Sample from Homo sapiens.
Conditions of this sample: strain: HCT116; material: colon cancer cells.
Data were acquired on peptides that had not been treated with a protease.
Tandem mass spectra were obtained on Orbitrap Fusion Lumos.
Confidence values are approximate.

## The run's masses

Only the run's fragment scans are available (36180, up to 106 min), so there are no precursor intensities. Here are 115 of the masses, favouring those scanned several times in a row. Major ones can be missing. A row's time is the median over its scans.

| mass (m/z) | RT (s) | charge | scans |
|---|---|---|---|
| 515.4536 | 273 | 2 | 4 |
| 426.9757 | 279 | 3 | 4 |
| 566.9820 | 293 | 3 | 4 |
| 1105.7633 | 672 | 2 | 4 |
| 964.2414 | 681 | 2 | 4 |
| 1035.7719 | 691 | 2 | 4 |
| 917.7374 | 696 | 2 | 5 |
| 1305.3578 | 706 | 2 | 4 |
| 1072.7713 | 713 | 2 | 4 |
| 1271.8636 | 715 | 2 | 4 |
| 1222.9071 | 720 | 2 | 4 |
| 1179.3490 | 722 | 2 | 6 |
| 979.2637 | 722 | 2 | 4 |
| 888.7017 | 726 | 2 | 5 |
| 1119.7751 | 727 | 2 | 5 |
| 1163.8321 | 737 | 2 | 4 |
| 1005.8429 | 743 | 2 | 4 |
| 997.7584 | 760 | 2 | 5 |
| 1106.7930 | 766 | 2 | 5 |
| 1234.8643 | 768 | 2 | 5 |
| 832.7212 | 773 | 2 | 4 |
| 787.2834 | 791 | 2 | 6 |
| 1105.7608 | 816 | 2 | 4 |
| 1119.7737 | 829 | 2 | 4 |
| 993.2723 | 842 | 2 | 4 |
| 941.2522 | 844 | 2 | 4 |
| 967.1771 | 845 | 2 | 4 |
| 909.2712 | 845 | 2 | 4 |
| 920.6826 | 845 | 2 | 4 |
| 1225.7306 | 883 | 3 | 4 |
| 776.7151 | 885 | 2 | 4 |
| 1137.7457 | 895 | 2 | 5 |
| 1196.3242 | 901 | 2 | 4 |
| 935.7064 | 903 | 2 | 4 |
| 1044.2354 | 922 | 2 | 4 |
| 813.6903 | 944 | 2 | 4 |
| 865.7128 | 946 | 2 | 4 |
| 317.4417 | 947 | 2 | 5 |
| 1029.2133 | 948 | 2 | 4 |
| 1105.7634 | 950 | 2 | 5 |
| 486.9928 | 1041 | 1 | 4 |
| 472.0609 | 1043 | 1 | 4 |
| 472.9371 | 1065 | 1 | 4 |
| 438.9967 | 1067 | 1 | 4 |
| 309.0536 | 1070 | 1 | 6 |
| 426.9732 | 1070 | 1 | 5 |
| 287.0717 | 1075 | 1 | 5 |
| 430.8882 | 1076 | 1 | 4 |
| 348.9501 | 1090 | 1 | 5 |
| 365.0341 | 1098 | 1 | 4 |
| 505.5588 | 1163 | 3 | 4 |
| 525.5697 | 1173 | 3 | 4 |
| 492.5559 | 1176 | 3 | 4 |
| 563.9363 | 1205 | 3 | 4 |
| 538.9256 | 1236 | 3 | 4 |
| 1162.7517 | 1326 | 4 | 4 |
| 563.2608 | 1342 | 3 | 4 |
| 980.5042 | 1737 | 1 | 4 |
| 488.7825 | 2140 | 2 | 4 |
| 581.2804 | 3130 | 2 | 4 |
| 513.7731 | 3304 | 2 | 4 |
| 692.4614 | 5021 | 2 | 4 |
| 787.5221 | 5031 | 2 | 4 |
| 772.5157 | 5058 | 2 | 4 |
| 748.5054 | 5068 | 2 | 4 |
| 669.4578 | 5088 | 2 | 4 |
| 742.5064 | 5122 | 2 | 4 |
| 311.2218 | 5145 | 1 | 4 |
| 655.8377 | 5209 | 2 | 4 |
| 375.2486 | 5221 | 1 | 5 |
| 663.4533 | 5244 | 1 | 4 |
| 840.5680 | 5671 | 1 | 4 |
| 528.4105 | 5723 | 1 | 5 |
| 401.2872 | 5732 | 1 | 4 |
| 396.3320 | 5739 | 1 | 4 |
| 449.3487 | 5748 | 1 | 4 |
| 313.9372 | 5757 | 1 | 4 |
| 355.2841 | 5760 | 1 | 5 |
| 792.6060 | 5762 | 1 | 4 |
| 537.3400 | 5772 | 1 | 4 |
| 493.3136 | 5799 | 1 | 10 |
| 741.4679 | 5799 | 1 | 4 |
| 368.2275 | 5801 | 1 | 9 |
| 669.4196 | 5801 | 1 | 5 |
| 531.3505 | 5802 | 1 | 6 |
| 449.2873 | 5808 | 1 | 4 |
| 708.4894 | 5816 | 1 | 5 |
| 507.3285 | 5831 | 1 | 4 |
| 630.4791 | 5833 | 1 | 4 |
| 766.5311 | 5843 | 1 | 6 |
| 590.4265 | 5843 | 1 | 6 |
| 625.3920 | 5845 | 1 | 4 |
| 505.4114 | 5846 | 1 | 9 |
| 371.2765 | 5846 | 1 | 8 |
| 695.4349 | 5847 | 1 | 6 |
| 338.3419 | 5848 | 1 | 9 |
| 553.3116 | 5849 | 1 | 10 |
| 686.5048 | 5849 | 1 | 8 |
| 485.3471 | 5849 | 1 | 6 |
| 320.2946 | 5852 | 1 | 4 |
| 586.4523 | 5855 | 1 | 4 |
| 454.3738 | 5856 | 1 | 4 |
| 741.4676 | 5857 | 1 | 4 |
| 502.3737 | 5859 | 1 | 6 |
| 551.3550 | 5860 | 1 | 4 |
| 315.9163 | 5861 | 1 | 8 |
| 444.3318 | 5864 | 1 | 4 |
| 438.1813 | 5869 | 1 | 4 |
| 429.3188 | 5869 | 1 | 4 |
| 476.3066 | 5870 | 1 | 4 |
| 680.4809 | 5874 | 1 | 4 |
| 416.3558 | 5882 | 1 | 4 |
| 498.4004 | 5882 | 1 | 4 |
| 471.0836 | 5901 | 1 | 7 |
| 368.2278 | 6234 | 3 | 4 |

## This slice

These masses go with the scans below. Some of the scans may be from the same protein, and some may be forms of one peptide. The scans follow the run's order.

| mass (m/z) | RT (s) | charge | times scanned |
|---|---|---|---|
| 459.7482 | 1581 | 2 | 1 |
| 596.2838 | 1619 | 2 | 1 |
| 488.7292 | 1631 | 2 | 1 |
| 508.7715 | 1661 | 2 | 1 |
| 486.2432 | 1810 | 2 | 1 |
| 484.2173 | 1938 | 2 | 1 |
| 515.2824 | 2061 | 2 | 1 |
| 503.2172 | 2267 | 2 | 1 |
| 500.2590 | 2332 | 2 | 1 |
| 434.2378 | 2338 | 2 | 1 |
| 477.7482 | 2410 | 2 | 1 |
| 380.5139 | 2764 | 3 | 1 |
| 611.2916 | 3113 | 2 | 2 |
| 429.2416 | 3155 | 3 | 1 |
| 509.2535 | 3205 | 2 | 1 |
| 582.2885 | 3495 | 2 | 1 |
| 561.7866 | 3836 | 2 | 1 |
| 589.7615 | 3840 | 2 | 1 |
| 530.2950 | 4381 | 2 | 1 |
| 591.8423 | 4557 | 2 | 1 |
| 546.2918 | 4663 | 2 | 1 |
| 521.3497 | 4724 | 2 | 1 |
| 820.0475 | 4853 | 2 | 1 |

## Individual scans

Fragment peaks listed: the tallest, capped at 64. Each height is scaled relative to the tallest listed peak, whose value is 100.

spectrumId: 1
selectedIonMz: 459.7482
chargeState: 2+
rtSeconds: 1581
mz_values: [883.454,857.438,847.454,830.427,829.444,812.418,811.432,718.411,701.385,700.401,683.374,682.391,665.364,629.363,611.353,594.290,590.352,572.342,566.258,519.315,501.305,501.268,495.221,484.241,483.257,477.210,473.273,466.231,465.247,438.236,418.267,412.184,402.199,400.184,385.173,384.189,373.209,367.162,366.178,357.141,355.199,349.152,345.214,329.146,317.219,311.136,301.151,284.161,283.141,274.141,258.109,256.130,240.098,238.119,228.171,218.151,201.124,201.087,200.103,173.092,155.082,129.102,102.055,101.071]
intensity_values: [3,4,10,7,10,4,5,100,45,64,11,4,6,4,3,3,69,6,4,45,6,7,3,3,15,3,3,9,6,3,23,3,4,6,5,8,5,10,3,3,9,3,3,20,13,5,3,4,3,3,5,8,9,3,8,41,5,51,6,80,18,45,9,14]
Fragment assignments:
* 218.151 = y2 +KA
* 317.219 = y3 +V
* 418.267 = y4 +T
* 519.315 = y5 +T
* 590.352 = y6 +A
* 718.411 = y7 +Q
* 847.454 = y8 +E
* 201.087 = b2 +AE
* 329.146 = b3 +Q
* 400.184 = b4 +A
* 829.444 = b8
* 201.124 = y2-17
* 501.305 = y5-18
* 572.342 = y6-18
* 700.401 = y7-18
* 701.385 = y7-17
* 830.427 = y8-17
* 311.136 = b3-18
* 811.432 = b8-18
* 812.418 = b8-17
* 173.092 = a2
* 301.151 = a3
* 200.103 = int(QA)
* 228.171 = int(VK)
* 240.098 = int(EQ-18)
* 256.130 = int(ATT-18)
* 258.109 = int(EQ)
* 274.141 = int(ATT)
* 373.209 = int(ATTV)
* 402.199 = int(QATT)
* 101.071 = imm Q
* 102.055 = imm E
Interpretation: AEQATTVKA - high
Source protein: Proline and serine-rich protein 3 (PROSER3, Q2NL68)

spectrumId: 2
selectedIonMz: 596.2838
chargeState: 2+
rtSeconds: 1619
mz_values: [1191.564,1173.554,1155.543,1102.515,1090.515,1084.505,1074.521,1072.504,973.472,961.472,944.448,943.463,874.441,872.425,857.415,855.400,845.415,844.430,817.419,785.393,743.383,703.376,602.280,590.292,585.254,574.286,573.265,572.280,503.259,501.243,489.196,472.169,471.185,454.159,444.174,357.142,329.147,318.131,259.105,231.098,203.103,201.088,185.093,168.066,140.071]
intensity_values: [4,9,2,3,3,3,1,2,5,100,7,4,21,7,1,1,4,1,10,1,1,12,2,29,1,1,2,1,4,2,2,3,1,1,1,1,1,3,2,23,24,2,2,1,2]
Fragment assignments:
* 503.259 = y4
* 590.292 = y5 +S
* 703.376 = y6 +I
* 817.419 = y7 +N
* 874.441 = y8 +G
* 961.472 = y9 +S
* 1090.515 = y10 +E
* 231.098 = b2 +TE
* 318.131 = b3 +S
* 489.196 = b5 +GN
* 602.280 = b6 +I
* 845.415 = b8 +SR
* 973.472 = b9 +Q
* 1102.515 = b10 +E
* 201.088 = y2-18
* 329.147 = y3-18
* 572.280 = y5-18
* 573.265 = y5-17
* 857.415 = y8-17
* 943.463 = y9-18
* 944.448 = y9-17
* 1072.504 = y10-18
* 357.142 = b4-18
* 471.185 = b5-18
* 472.169 = b5-17
* 585.254 = b6-17
* 1084.505 = b10-18
* 203.103 = a2
* 574.286 = a6
* 1074.521 = a10
* 1191.564 = parent
* 259.105 = int(SGN)
* 501.243 = int(SRQE)
Interpretation: TESGNISRQEA - high
Source protein: RNA cytosine C(5)-methyltransferase NSUN2 (NSUN2, Q08J23)

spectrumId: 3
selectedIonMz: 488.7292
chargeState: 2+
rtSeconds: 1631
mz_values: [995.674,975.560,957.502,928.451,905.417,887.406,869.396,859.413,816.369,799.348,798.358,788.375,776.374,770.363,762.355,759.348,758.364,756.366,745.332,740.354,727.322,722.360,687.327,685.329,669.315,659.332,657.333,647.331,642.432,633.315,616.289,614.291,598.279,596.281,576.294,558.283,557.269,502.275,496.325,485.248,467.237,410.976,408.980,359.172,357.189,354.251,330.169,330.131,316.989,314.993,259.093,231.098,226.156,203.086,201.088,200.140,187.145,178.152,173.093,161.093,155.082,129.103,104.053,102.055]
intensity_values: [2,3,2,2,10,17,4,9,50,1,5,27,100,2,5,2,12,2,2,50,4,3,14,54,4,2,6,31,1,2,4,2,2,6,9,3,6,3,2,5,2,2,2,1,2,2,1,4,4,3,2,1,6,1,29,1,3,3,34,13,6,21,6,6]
Fragment assignments:
* 161.093 = y2 +AA
* 576.294 = y5 +RQM
* 647.331 = y6 +A
* 776.374 = y7 +E
* 905.417 = y8 +E
* 201.088 = b2 +AE
* 330.131 = b3 +E
* 557.269 = b5 +AR
* 685.329 = b6 +Q
* 816.369 = b7 +M
* 887.406 = b8 +A
* 758.364 = y7-18
* 759.348 = y7-17
* 798.358 = b7-18
* 799.348 = b7-17
* 869.396 = b8-18
* 173.093 = a2
* 657.333 = a6
* 788.375 = a7
* 859.413 = a8
* 203.086 = int(MA)
* 231.098 = int(EE-28)
* 259.093 = int(EE)
* 357.189 = int(EAR)
* 485.248 = int(EARQ)
* 102.055 = imm E
* 104.053 = imm M
Interpretation: AEEARQMAA - high
Source protein: Importin-5 (IPO5, O00410)

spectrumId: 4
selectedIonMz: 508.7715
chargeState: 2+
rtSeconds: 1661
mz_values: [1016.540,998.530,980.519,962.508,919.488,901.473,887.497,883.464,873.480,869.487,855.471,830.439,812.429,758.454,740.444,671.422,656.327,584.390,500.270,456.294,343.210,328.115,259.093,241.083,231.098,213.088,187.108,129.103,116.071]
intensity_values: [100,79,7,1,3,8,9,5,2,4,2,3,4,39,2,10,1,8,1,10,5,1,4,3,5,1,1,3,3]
Fragment assignments:
* 116.071 = y1 +P
* 187.108 = y2 +A
* 343.210 = y3 +R
* 456.294 = y4 +I
* 584.390 = y5 +K
* 671.422 = y6 +S
* 758.454 = y7 +S
* 887.497 = y8 +E
* 259.093 = b2 +EE
* 830.439 = b7
* 901.473 = b8 +A
* 740.444 = y7-18
* 869.487 = y8-18
* 241.083 = b2-18
* 328.115 = b3-18
* 656.327 = b6-18
* 812.429 = b7-18
* 883.464 = b8-18
* 231.098 = a2
* 873.480 = a8
* 1016.540 = parent
Interpretation: EESSKIRAP - high
Source protein: Signal recognition particle receptor subunit alpha (SRPRA, P08240)

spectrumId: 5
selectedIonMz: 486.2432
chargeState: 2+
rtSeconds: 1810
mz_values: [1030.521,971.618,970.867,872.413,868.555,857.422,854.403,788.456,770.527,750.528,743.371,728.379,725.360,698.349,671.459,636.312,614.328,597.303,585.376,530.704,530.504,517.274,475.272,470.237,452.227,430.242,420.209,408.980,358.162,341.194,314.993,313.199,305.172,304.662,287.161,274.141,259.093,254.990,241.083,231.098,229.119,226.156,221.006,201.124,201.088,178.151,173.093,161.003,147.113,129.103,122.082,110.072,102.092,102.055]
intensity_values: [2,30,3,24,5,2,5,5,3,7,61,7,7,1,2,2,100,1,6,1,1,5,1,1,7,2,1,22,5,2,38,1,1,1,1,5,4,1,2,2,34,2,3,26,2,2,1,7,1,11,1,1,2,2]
Fragment assignments:
* 274.141 = y3 +PSA
* 430.242 = y4 +R
* 517.274 = y5 +S
* 614.328 = y6 +P
* 743.371 = y7 +E
* 872.413 = y8 +E
* 229.119 = b2 +VE
* 358.162 = b3 +E
* 698.349 = b6 +PSR
* 597.303 = y6-17
* 725.360 = y7-18
* 854.403 = y8-18
* 201.124 = a2
* 231.098 = int(EE-28)
* 241.083 = int(EE-18)
* 259.093 = int(EE)
* 341.194 = int(PSR)
* 470.237 = int(EPSR)
* 102.055 = imm E
Interpretation: VEEPSRPSA - high
Source protein: Forkhead box protein M1 (FOXM1, Q08050)

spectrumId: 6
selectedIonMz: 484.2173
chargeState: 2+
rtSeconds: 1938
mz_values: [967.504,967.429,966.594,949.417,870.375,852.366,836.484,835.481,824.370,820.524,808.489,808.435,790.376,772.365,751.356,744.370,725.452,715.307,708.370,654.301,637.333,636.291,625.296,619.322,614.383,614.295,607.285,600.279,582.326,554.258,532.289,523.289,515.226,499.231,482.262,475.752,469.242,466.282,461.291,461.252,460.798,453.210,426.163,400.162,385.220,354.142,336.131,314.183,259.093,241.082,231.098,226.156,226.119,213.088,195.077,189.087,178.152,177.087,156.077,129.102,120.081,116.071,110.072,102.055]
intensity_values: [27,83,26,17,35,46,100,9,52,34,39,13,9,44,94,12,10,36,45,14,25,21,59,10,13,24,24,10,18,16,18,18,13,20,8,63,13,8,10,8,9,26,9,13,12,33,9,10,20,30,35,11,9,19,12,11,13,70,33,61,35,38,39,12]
Fragment assignments:
* 116.071 = y1 +P
* 515.226 = y4 +FDH
* 614.295 = y5 +V
* 751.356 = y6 +H
* 354.142 = b3 +SEH
* 453.210 = b4 +V
* 600.279 = b5 +F
* 715.307 = b6 +D
* 852.366 = b7 +H
* 336.131 = b3-18
* 189.087 = a2
* 824.370 = a7
* 967.429 = parent
* 400.162 = int(FDH)
* 499.231 = int(HVFD)
* 102.055 = imm E
* 110.072 = imm H
* 120.081 = imm F
Interpretation: SEHVFDHP - high
Source protein: PRELI domain containing protein 3B (PRELID3B, Q9Y3B1)
Apparently also in the isolation window: EEANKAFSA/2 at m/z 483.73, with y2 177.087, b2 259.093, y5 523.289, y6 637.333, y7 708.370, b7 790.376

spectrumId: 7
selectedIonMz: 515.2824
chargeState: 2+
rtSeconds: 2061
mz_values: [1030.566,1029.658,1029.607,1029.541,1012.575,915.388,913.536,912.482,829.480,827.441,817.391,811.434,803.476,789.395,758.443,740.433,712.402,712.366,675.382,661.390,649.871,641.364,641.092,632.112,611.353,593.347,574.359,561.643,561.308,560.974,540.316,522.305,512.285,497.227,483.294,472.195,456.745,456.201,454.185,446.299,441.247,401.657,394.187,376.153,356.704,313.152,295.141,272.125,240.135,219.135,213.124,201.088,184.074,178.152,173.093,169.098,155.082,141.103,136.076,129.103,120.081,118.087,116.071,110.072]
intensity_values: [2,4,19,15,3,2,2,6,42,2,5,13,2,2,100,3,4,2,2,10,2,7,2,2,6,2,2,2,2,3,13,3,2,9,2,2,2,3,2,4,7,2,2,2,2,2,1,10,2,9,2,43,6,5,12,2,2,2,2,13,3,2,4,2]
Fragment assignments:
* 118.087 = y1 +V
* 219.135 = y2 +T
* 446.299 = y4 +KV
* 574.359 = y5 +Q
* 661.390 = y6 +S
* 758.443 = y7 +P
* 829.480 = y8 +A
* 201.088 = b2 +AE
* 272.125 = b3 +A
* 712.366 = b7
* 811.434 = b8 +V
* 912.482 = b9 +T
* 456.745 = b9^2
* 740.433 = y7-18
* 173.093 = a2
* 141.103 = int(AP-28)
* 169.098 = int(AP)
* 295.141 = int(PSQ-18)
* 313.152 = int(PSQ)
* 441.247 = int(PSQK)
* 540.316 = int(PSQKV)
* 641.364 = int(PSQKVT)
Interpretation: AEAPSQKVTV - high
Source protein: DNA repair protein XRCC1 (XRCC1, P18887)

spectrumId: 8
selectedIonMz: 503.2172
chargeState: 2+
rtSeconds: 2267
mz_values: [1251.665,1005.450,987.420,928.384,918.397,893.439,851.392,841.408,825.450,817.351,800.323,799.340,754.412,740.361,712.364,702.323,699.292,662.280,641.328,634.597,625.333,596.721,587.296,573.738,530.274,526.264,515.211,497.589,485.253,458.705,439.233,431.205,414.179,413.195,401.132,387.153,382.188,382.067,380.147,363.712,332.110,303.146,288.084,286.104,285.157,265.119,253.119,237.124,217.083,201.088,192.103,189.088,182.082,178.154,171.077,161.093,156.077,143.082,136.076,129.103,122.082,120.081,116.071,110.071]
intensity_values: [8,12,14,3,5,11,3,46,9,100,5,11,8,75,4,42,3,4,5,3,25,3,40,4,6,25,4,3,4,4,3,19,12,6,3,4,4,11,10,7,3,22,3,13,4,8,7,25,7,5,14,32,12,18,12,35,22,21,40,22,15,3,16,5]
Fragment assignments:
* 156.077 = y1 +H
* 303.146 = y2 +F
* 431.205 = y3 +Q
* 530.274 = y4 +V
* 587.296 = y5 +G
* 702.323 = y6 +D
* 817.351 = y7 +D
* 918.397 = y8 +T
* 189.088 = b2 +ST
* 413.195 = y3-18
* 414.179 = y3-17
* 799.340 = y7-18
* 800.323 = y7-17
* 171.077 = b2-18
* 286.104 = b3-18
* 401.132 = b4-18
* 161.093 = a2
* 217.083 = int(TD)
* 285.157 = int(GVQ)
* 288.084 = int(DDG)
* 332.110 = int(TDD)
* 387.153 = int(DDGV)
* 110.071 = imm H
* 120.081 = imm F
Interpretation: STDDGVQFH - high
Source protein: 116 kDa U5 small nuclear ribonucleoprotein component (EFTUD2, Q15029)

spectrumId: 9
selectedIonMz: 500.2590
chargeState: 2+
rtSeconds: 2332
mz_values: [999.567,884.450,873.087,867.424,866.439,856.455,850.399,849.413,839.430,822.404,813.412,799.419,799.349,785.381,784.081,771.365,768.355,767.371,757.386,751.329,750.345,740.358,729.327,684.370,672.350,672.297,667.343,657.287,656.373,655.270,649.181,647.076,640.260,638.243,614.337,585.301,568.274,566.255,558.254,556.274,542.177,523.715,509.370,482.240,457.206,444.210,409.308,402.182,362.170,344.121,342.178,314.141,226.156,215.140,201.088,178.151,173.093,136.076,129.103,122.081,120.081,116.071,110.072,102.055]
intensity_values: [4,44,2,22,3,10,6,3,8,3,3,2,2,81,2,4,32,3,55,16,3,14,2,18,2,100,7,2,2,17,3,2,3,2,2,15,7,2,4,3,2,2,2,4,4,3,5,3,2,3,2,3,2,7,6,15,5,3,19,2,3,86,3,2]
Fragment assignments:
* 116.071 = y1 +P
* 215.140 = y2 +V
* 201.088 = b2 +AE
* 444.210 = b4 +KD
* 558.254 = b5 +N
* 672.297 = b6 +N
* 785.381 = b7 +L
* 884.450 = b8 +V
* 655.270 = b6-17
* 767.371 = b7-18
* 768.355 = b7-17
* 866.439 = b8-18
* 867.424 = b8-17
* 173.093 = a2
* 757.386 = a7
* 856.455 = a8
* 342.178 = int(NNL)
* 344.121 = int(DNN)
* 457.206 = int(DNNL)
* 102.055 = imm E
Interpretation: AEKDNNLVP - high
Source protein: Anaphase-promoting complex subunit 15 (ANAPC15, P60006)

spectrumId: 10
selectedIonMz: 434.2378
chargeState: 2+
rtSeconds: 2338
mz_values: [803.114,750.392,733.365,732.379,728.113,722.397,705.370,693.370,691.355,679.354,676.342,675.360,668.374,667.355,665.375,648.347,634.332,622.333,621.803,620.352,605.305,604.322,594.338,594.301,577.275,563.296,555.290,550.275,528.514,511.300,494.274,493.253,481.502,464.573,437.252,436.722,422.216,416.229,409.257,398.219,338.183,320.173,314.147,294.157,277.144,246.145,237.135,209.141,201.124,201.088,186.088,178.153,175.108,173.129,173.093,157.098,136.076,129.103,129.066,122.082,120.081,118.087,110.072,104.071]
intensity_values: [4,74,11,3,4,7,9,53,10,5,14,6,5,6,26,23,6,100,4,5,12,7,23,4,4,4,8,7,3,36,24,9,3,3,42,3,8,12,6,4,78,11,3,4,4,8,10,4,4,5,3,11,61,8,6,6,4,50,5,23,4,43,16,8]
Fragment assignments:
* 118.087 = y1 +V
* 175.108 = y2 +G
* 246.145 = y3 +A
* 667.355 = y7
* 201.124 = b2 +SI
* 338.183 = b3 +H
* 437.252 = b4 +V
* 494.274 = b5 +G
* 622.333 = b6 +Q
* 693.370 = b7 +A
* 750.392 = b8 +G
* 157.098 = y2-18
* 320.173 = b3-18
* 604.322 = b6-18
* 605.305 = b6-17
* 675.360 = b7-18
* 676.342 = b7-17
* 732.379 = b8-18
* 733.365 = b8-17
* 173.129 = a2
* 409.257 = a4
* 594.338 = a6
* 665.375 = a7
* 722.397 = a8
* 129.066 = int(AG)
* 186.088 = int(GQ)
* 209.141 = int(HV-28)
* 237.135 = int(HV)
* 294.157 = int(HVG)
* 314.147 = int(GQAG)
* 422.216 = int(HVGQ)
* 110.072 = imm H
Interpretation: SIHVGQAGV - high
Source protein: Tubulin alpha-1C chain (TUBA1C, Q9BQE3) (or a close relative)

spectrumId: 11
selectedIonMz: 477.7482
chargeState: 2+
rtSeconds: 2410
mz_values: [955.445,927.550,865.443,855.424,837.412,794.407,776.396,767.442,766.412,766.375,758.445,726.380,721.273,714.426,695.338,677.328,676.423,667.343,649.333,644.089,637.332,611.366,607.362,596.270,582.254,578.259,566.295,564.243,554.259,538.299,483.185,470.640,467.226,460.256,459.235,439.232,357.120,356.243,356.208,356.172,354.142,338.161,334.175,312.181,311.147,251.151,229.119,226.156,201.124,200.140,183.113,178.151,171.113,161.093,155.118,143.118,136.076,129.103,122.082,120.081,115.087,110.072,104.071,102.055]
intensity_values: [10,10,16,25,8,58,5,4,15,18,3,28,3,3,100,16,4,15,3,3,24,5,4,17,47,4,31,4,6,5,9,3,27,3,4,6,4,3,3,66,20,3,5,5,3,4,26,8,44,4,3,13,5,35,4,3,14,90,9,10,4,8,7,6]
Fragment assignments:
* 161.093 = y2 +AA
* 726.380 = y7
* 855.424 = y8 +E
* 229.119 = b2 +VE
* 582.254 = b5 +TDH
* 695.338 = b6 +I
* 794.407 = b7 +V
* 865.443 = b8 +A
* 837.412 = y8-18
* 564.243 = b5-18
* 677.328 = b6-18
* 776.396 = b7-18
* 201.124 = a2
* 554.259 = a5
* 667.343 = a6
* 766.412 = a7
* 143.118 = int(VA-28)
* 171.113 = int(VA)
* 251.151 = int(HI)
* 354.142 = int(TDH)
* 467.226 = int(TDHI)
* 483.185 = int(ETDH)
* 102.055 = imm E
* 110.072 = imm H
Interpretation: VETDHIVAA - fairly high
Source protein: Apoptosis-inducing factor 1, mitochondrial (AIFM1, O95831)

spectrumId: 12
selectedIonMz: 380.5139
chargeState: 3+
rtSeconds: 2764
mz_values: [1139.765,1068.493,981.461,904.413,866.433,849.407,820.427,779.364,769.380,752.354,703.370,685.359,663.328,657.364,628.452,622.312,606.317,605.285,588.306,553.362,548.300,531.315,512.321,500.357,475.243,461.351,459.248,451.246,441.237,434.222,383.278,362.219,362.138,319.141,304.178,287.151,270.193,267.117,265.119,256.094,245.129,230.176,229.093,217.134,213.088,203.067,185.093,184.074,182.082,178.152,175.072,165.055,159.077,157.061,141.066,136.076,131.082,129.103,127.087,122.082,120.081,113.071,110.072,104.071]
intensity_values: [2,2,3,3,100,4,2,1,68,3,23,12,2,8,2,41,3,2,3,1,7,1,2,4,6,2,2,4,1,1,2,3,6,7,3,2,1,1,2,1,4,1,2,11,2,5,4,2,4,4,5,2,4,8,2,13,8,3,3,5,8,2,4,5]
Fragment assignments:
* 182.082 = y1 +Y
* 319.141 = y2 +H
* 475.243 = y3 +R
* 622.312 = y4 +F
* 769.380 = y5 +F
* 866.433 = y6 +P
* 981.461 = y7 +D
* 1068.493 = y8 +S
* 159.077 = b2 +AS
* 605.285 = y4-17
* 752.354 = y5-17
* 849.407 = y6-17
* 141.066 = b2-18
* 256.094 = b3-18
* 131.082 = a2
* 175.072 = int(SD-28)
* 185.093 = int(DP-28)
* 203.067 = int(SD)
* 213.088 = int(DP)
* 217.134 = int(PF-28)
* 245.129 = int(PF)
* 304.178 = int(FR)
* 441.237 = int(FRH)
* 451.246 = int(FFR)
* 548.300 = int(PFFR)
* 588.306 = int(FFRH)
* 685.359 = int(PFFRH)
* 110.072 = imm H
* 120.081 = imm F
* 136.076 = imm Y
Interpretation: ASDPFFRHY - high
Source protein: GPN-loop GTPase 2 (GPN2, Q9H9Y4)

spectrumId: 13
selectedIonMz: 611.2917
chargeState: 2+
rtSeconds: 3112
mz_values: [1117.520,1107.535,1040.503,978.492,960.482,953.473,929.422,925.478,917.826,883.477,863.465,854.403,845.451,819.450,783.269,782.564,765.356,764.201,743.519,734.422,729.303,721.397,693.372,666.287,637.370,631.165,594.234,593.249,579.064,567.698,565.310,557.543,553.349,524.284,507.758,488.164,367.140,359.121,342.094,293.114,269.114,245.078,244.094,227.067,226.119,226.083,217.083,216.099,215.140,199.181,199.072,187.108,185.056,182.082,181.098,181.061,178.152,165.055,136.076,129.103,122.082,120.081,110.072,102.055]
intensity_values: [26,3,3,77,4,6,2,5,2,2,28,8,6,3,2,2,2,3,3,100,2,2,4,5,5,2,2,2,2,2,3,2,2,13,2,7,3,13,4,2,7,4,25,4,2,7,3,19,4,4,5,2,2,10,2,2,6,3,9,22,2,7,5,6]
Fragment assignments:
* 182.082 = y1 +Y
* 269.114 = y2 +S
* 524.284 = y4 +RV
* 637.370 = y5 +I
* 734.422 = y6 +P
* 863.465 = y7 +E
* 978.492 = y8 +D
* 1107.535 = y9 +E
* 244.094 = b2 +NE
* 359.121 = b3 +D
* 488.164 = b4 +E
* 854.403 = b7 +PIR
* 953.473 = b8 +V
* 1040.503 = b9 +S
* 845.451 = y7-18
* 960.482 = y8-18
* 226.083 = b2-18
* 227.067 = b2-17
* 342.094 = b3-17
* 216.099 = a2
* 925.478 = a8
* 187.108 = int(VS)
* 217.083 = int(ED-28)
* 245.078 = int(ED)
* 553.349 = int(PIRVS)
* 102.055 = imm E
* 136.076 = imm Y
Interpretation: NEDEPIRVSY - high
Source protein: OTU domain-containing protein 5 (OTUD5, Q96G74)

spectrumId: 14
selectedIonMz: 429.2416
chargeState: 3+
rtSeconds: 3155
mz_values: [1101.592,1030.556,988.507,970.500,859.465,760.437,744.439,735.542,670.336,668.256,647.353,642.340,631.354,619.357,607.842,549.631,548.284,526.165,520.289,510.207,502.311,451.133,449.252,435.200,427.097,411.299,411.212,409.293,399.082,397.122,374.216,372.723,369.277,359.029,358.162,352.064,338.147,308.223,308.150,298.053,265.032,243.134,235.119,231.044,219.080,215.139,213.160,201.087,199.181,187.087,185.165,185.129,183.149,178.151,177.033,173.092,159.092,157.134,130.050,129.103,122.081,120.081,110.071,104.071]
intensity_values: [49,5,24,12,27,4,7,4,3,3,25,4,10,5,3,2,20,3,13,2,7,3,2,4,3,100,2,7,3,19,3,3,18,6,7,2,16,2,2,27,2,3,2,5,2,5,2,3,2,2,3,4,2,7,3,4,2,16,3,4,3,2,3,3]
Fragment assignments:
* 374.216 = y3 +QRA
* 502.311 = y4 +K
* 631.354 = y5 +E
* 744.439 = y6 +L
* 372.723 = y6^2
* 859.465 = y7 +D
* 988.507 = y8 +E
* 1101.592 = y9 +L
* 607.842 = y10^2 +L
* 185.129 = b2 +AL
* 970.500 = y8-18
* 157.134 = a2
* 358.162 = int(LED)
Interpretation: ALLEDLEKQRA - high
Source protein: Serine/threonine-protein kinase PRP4 homolog (PRP4K, Q13523)

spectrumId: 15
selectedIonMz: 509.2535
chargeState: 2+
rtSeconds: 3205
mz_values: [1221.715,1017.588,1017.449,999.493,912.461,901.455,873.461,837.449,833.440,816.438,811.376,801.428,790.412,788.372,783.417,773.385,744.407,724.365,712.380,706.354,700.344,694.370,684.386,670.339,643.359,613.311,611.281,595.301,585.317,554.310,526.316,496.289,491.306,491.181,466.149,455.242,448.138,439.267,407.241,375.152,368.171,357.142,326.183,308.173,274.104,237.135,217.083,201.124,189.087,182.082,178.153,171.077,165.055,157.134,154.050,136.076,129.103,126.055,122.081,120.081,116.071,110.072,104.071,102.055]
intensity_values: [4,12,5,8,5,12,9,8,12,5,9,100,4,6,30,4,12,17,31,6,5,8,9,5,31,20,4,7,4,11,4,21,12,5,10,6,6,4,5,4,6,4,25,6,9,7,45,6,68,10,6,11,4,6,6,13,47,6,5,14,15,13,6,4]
Fragment assignments:
* 326.183 = y3 +HVA
* 439.267 = y4 +I
* 496.289 = y5 +G
* 643.359 = y6 +F
* 744.407 = y7 +T
* 801.428 = y8 +G
* 217.083 = b2 +SE
* 274.104 = b3 +G
* 375.152 = b4 +T
* 308.173 = y3-18
* 783.417 = y8-18
* 912.461 = y9-18
* 357.142 = b4-18
* 811.376 = b8-18
* 189.087 = a2
* 237.135 = int(HV)
* 407.241 = int(GIHV)
* 455.242 = int(FGIH)
* 102.055 = imm E
* 110.072 = imm H
* 120.081 = imm F
Interpretation: SEGTFGIHVA - high
Source protein: Mitochondrial antiviral-signaling protein (MAVS, Q7Z434)

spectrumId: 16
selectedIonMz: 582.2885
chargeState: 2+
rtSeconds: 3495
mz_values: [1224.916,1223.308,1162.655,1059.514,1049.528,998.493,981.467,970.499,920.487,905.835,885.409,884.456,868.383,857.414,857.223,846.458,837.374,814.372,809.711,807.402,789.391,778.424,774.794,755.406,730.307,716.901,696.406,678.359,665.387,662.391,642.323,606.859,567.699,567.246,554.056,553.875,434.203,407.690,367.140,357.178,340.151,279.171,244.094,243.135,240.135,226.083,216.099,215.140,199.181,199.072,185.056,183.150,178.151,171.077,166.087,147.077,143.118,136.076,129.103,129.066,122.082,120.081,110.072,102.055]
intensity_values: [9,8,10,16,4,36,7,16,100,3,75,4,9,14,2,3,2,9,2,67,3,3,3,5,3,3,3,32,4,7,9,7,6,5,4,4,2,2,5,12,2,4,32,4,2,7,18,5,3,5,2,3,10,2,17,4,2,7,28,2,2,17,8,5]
Fragment assignments:
* 166.087 = y1 +F
* 279.171 = y2 +I
* 678.359 = y6
* 807.402 = y7 +E
* 920.487 = y8 +L
* 1049.528 = y9 +E
* 244.094 = b2 +NE
* 357.178 = b3 +L
* 814.372 = b7
* 407.690 = b7^2
* 885.409 = b8 +A
* 998.493 = b9 +I
* 789.391 = y7-18
* 226.083 = b2-18
* 340.151 = b3-17
* 868.383 = b8-17
* 434.203 = b8-18^2
* 981.467 = b9-17
* 216.099 = a2
* 857.414 = a8
* 970.499 = a9
* 215.140 = int(EL-28)
* 243.135 = int(EL)
* 102.055 = imm E
* 120.081 = imm F
Interpretation: NELEGRDAIF - high
Source protein: Pterin-4-alpha-carbinolamine dehydratase (PCBD1, P61457)

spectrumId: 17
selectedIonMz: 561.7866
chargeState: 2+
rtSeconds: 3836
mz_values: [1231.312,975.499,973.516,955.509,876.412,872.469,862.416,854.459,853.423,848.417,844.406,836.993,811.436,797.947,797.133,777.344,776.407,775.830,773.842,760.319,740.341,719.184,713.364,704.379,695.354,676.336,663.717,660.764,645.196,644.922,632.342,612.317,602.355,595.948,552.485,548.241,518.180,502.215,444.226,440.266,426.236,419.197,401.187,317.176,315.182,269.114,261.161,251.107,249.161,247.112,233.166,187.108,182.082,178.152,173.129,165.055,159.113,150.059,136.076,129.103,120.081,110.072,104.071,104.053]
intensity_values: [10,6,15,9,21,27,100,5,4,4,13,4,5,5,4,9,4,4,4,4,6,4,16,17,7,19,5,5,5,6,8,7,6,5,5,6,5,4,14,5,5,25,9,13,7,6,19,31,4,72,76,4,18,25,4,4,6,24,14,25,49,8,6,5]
Fragment assignments:
* 150.059 = y1 +M
* 251.107 = y2 +T
* 419.197 = y4 +PA
* 548.241 = y5 +E
* 676.336 = y6 +K
* 862.416 = y7 +W
* 975.499 = y8 +L
* 261.161 = b2 +FL
* 704.379 = b5 +WKE
* 872.469 = b7 +PA
* 973.516 = b8 +T
* 401.187 = y4-18
* 844.406 = y7-18
* 854.459 = b7-18
* 955.509 = b8-18
* 233.166 = a2
* 315.182 = int(WK)
* 426.236 = int(KEPA)
* 444.226 = int(WKE)
* 104.053 = imm M
* 120.081 = imm F
Interpretation: FLWKEPATM - high
Source protein: Ribosome quality control complex subunit TCF25 (TCF25, Q9BQ70)

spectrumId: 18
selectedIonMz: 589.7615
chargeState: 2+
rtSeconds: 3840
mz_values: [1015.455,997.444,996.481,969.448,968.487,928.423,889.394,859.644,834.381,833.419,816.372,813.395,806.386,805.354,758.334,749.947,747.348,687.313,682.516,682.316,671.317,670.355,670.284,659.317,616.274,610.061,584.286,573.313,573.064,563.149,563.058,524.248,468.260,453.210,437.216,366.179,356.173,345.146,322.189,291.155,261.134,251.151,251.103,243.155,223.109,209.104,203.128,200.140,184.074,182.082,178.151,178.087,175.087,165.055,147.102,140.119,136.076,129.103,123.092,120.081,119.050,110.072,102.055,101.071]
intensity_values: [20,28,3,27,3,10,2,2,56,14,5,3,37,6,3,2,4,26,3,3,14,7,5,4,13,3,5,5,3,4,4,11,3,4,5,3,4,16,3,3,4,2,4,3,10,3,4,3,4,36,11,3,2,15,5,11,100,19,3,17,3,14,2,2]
Fragment assignments:
* 182.082 = y1 +Y
* 345.146 = y2 +Y
* 813.395 = y6
* 928.423 = y7 +D
* 1015.455 = y8 +S
* 251.103 = b2 +YS
* 616.274 = b5 +DLH
* 687.313 = b6 +A
* 834.381 = b7 +F
* 997.444 = b8 +Y
* 816.372 = b7-18
* 223.109 = a2
* 659.317 = a6
* 806.386 = a7
* 969.448 = a8
* 209.104 = int(HA)
* 251.151 = int(LH)
* 322.189 = int(LHA)
* 356.173 = int(HAF)
* 366.179 = int(DLH)
* 437.216 = int(DLHA)
* 453.210 = int(SDLH)
* 110.072 = imm H
* 120.081 = imm F
* 136.076 = imm Y
Interpretation: YSDLHAFYY - high
Source protein: Glycoprotein endo-alpha-1,2-mannosidase-like protein (MANEAL, Q5VSG8)

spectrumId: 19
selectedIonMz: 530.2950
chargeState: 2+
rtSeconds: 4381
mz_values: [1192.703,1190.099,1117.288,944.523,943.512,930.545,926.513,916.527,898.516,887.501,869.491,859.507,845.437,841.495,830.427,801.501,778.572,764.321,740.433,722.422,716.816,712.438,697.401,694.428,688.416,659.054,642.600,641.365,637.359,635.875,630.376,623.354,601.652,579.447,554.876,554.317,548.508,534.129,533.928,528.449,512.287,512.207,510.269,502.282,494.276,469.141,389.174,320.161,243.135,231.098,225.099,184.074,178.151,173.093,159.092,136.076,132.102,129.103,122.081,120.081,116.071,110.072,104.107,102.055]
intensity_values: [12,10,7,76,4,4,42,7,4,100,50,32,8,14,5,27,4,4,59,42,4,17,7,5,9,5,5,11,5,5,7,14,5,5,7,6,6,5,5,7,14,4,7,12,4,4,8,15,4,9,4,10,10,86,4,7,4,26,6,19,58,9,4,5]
Fragment assignments:
* 116.071 = y1 +P
* 173.093 = y2 +G
* 320.161 = y3 +F
* 688.416 = y6 +RLV
* 801.501 = y7 +L
* 930.545 = y8 +E
* 641.365 = b5
* 740.433 = b6 +V
* 887.501 = b7 +F
* 944.523 = b8 +G
* 510.269 = b4-18
* 623.354 = b5-18
* 722.422 = b6-18
* 869.491 = b7-18
* 926.513 = b8-18
* 102.055 = a1
* 231.098 = a2
* 712.438 = a6
* 859.507 = a7
* 916.527 = a8
* 243.135 = int(EL)
* 120.081 = imm F
Interpretation: EELRLVFGP - high
Source protein: ETS-related transcription factor Elf-3 (ELF3, P78545)

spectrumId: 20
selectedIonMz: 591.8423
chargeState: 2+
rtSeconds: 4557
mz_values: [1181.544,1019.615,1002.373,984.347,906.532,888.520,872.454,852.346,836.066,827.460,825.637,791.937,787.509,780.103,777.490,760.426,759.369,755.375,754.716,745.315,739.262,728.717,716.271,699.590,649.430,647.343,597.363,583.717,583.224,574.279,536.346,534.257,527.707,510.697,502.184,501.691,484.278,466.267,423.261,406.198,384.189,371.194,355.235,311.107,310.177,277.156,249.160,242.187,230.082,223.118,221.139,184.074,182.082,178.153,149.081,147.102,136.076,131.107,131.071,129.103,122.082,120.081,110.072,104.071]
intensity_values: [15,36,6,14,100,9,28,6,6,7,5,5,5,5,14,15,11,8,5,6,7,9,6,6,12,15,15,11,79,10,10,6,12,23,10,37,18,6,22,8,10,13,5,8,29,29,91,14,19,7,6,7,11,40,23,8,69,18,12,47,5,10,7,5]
Fragment assignments:
* 182.082 = y1 +Y
* 310.177 = y2 +K
* 423.261 = y3 +L
* 536.346 = y4 +I
* 649.430 = y5 +L
* 777.490 = y6 +Q
* 906.532 = y7 +E
* 1019.615 = y8 +L
* 277.156 = b2 +YL
* 406.198 = b3 +E
* 534.257 = b4 +Q
* 647.343 = b5 +L
* 760.426 = b6 +I
* 888.520 = y7-18
* 249.160 = a2
* 242.187 = int(LK)
* 355.235 = int(QLI)
* 371.194 = int(LEQ)
* 484.278 = int(LEQL)
* 136.076 = imm Y
Interpretation: YLEQLILKY - high
Source protein: 60S ribosomal export protein NMD3 (NMD3, Q96D46)

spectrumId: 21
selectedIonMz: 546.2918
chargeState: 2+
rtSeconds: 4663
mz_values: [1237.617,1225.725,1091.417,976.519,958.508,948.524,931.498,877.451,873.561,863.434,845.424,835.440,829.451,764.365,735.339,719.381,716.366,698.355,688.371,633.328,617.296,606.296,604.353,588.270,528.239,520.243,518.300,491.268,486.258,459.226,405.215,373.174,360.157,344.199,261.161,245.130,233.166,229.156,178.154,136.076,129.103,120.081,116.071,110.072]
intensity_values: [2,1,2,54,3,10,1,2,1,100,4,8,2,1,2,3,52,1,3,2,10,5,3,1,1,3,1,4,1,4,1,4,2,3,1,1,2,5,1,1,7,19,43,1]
Fragment assignments:
* 116.071 = y1 +P
* 229.156 = y2 +I
* 373.174 = b3 +KED
* 617.296 = b5 +PF
* 716.366 = b6 +V
* 863.434 = b7 +F
* 976.519 = b8 +I
* 698.355 = b6-18
* 845.424 = b7-18
* 958.508 = b8-18
* 688.371 = a6
* 835.440 = a7
* 948.524 = a8
* 233.166 = int(FI-28)
* 245.130 = int(PF)
* 261.161 = int(FI)
* 344.199 = int(PFV)
* 360.157 = int(DPF)
* 459.226 = int(DPFV)
* 491.268 = int(PFVF)
* 604.353 = int(PFVFI)
* 120.081 = imm F
Interpretation: KEDPFVFIP - high
Source protein: RNA cytosine C(5)-methyltransferase NSUN2 (NSUN2, Q08J23)

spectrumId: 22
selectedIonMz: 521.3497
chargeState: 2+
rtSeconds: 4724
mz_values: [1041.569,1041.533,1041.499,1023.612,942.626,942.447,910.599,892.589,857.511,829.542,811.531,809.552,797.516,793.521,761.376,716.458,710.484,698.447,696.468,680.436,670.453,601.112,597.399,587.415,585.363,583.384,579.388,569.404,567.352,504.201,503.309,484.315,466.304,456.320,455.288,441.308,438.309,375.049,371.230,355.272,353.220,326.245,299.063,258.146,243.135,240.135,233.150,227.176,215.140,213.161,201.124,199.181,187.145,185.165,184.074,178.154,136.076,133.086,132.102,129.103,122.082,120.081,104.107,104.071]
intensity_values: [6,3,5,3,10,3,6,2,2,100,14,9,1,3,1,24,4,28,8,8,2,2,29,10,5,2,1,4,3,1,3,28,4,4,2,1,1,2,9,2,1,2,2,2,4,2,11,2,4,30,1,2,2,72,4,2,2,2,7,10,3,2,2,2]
Fragment assignments:
* 132.102 = y1 +I
* 233.150 = y2 +T
* 587.415 = y5 +KIL
* 716.458 = y6 +E
* 829.542 = y7 +L
* 942.626 = y8 +I
* 213.161 = b2 +VI
* 326.245 = b3 +L
* 455.288 = b4 +E
* 583.384 = b5 +K
* 696.468 = b6 +I
* 809.552 = b7 +L
* 910.599 = b8 +T
* 215.140 = y2-18
* 441.308 = y4-18
* 569.404 = y5-18
* 698.447 = y6-18
* 811.531 = y7-18
* 892.589 = b8-18
* 185.165 = a2
* 199.181 = int(IL-28)
* 227.176 = int(IL)
* 240.135 = int(EK-18)
* 243.135 = int(LE)
* 258.146 = int(EK)
* 353.220 = int(LEK-18)
* 355.272 = int(KIL)
* 371.230 = int(LEK)
* 456.320 = int(KILT)
* 484.315 = int(ILEK)
Interpretation: VILEKILTI - high
Source protein: Mediator of RNA polymerase II transcription subunit 23 (MED23, Q9ULK4)

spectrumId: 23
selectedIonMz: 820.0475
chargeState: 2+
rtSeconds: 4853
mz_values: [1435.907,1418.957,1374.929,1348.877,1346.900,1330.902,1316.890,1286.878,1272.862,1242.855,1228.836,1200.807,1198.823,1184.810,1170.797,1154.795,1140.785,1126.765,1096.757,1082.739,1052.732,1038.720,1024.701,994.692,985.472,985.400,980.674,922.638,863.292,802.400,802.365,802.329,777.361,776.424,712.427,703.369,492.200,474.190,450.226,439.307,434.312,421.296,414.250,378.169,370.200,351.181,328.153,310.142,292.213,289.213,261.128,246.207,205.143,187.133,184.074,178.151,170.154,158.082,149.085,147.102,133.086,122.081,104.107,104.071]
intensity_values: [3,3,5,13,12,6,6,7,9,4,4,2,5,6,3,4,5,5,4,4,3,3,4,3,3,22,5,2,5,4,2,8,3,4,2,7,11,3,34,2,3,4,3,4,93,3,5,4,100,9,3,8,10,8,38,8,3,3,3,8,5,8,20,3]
Fragment assignments: -
Interpretation: no peptide assigned

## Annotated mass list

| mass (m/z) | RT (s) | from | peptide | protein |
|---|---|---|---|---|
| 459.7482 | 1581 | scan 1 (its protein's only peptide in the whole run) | AEQATTVKA | PROSER3 (rests on one peptide) |
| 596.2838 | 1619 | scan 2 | TESGNISRQEA | NSUN2 |
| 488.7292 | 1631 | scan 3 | AEEARQMAA | IPO5 |
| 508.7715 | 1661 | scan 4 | EESSKIRAP | SRPRA |
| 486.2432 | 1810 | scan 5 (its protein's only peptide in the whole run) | VEEPSRPSA | FOXM1 (rests on one peptide) |
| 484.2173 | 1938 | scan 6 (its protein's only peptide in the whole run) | SEHVFDHP | PRELID3B (rests on one peptide) |
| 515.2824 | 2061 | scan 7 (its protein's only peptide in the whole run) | AEAPSQKVTV | XRCC1 (rests on one peptide) |
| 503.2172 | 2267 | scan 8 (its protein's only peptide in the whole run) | STDDGVQFH | EFTUD2 (rests on one peptide) |
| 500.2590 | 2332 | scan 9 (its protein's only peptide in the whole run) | AEKDNNLVP | ANAPC15 (rests on one peptide) |
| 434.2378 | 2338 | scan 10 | SIHVGQAGV | TUBA1C (or a close relative) |
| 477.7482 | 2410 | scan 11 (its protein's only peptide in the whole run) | VETDHIVAA | AIFM1 (rests on one peptide) |
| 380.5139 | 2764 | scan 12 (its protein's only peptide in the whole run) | ASDPFFRHY | GPN2 (rests on one peptide) |
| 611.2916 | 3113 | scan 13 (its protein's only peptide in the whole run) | NEDEPIRVSY | OTUD5 (rests on one peptide) |
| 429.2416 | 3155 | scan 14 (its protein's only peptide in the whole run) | ALLEDLEKQRA | PRP4K (rests on one peptide) |
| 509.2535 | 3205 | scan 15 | SEGTFGIHVA | MAVS |
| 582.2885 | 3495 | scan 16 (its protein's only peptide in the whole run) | NELEGRDAIF | PCBD1 (rests on one peptide) |
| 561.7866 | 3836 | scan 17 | FLWKEPATM | TCF25 |
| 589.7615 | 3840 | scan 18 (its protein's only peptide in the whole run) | YSDLHAFYY | MANEAL (rests on one peptide) |
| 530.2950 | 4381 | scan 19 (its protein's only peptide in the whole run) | EELRLVFGP | ELF3 (rests on one peptide) |
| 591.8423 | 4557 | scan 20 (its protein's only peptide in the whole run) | YLEQLILKY | NMD3 (rests on one peptide) |
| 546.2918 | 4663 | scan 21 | KEDPFVFIP | NSUN2 |
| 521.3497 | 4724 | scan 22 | VILEKILTI | MED23 |
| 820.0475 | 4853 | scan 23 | unassigned | - |

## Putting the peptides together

- Scans 2 and 21: 2 peptides of RNA cytosine C(5)-methyltransferase NSUN2 (NSUN2, Q08J23). These scans cover residues 153-163 and 516-524 of its 767 residues.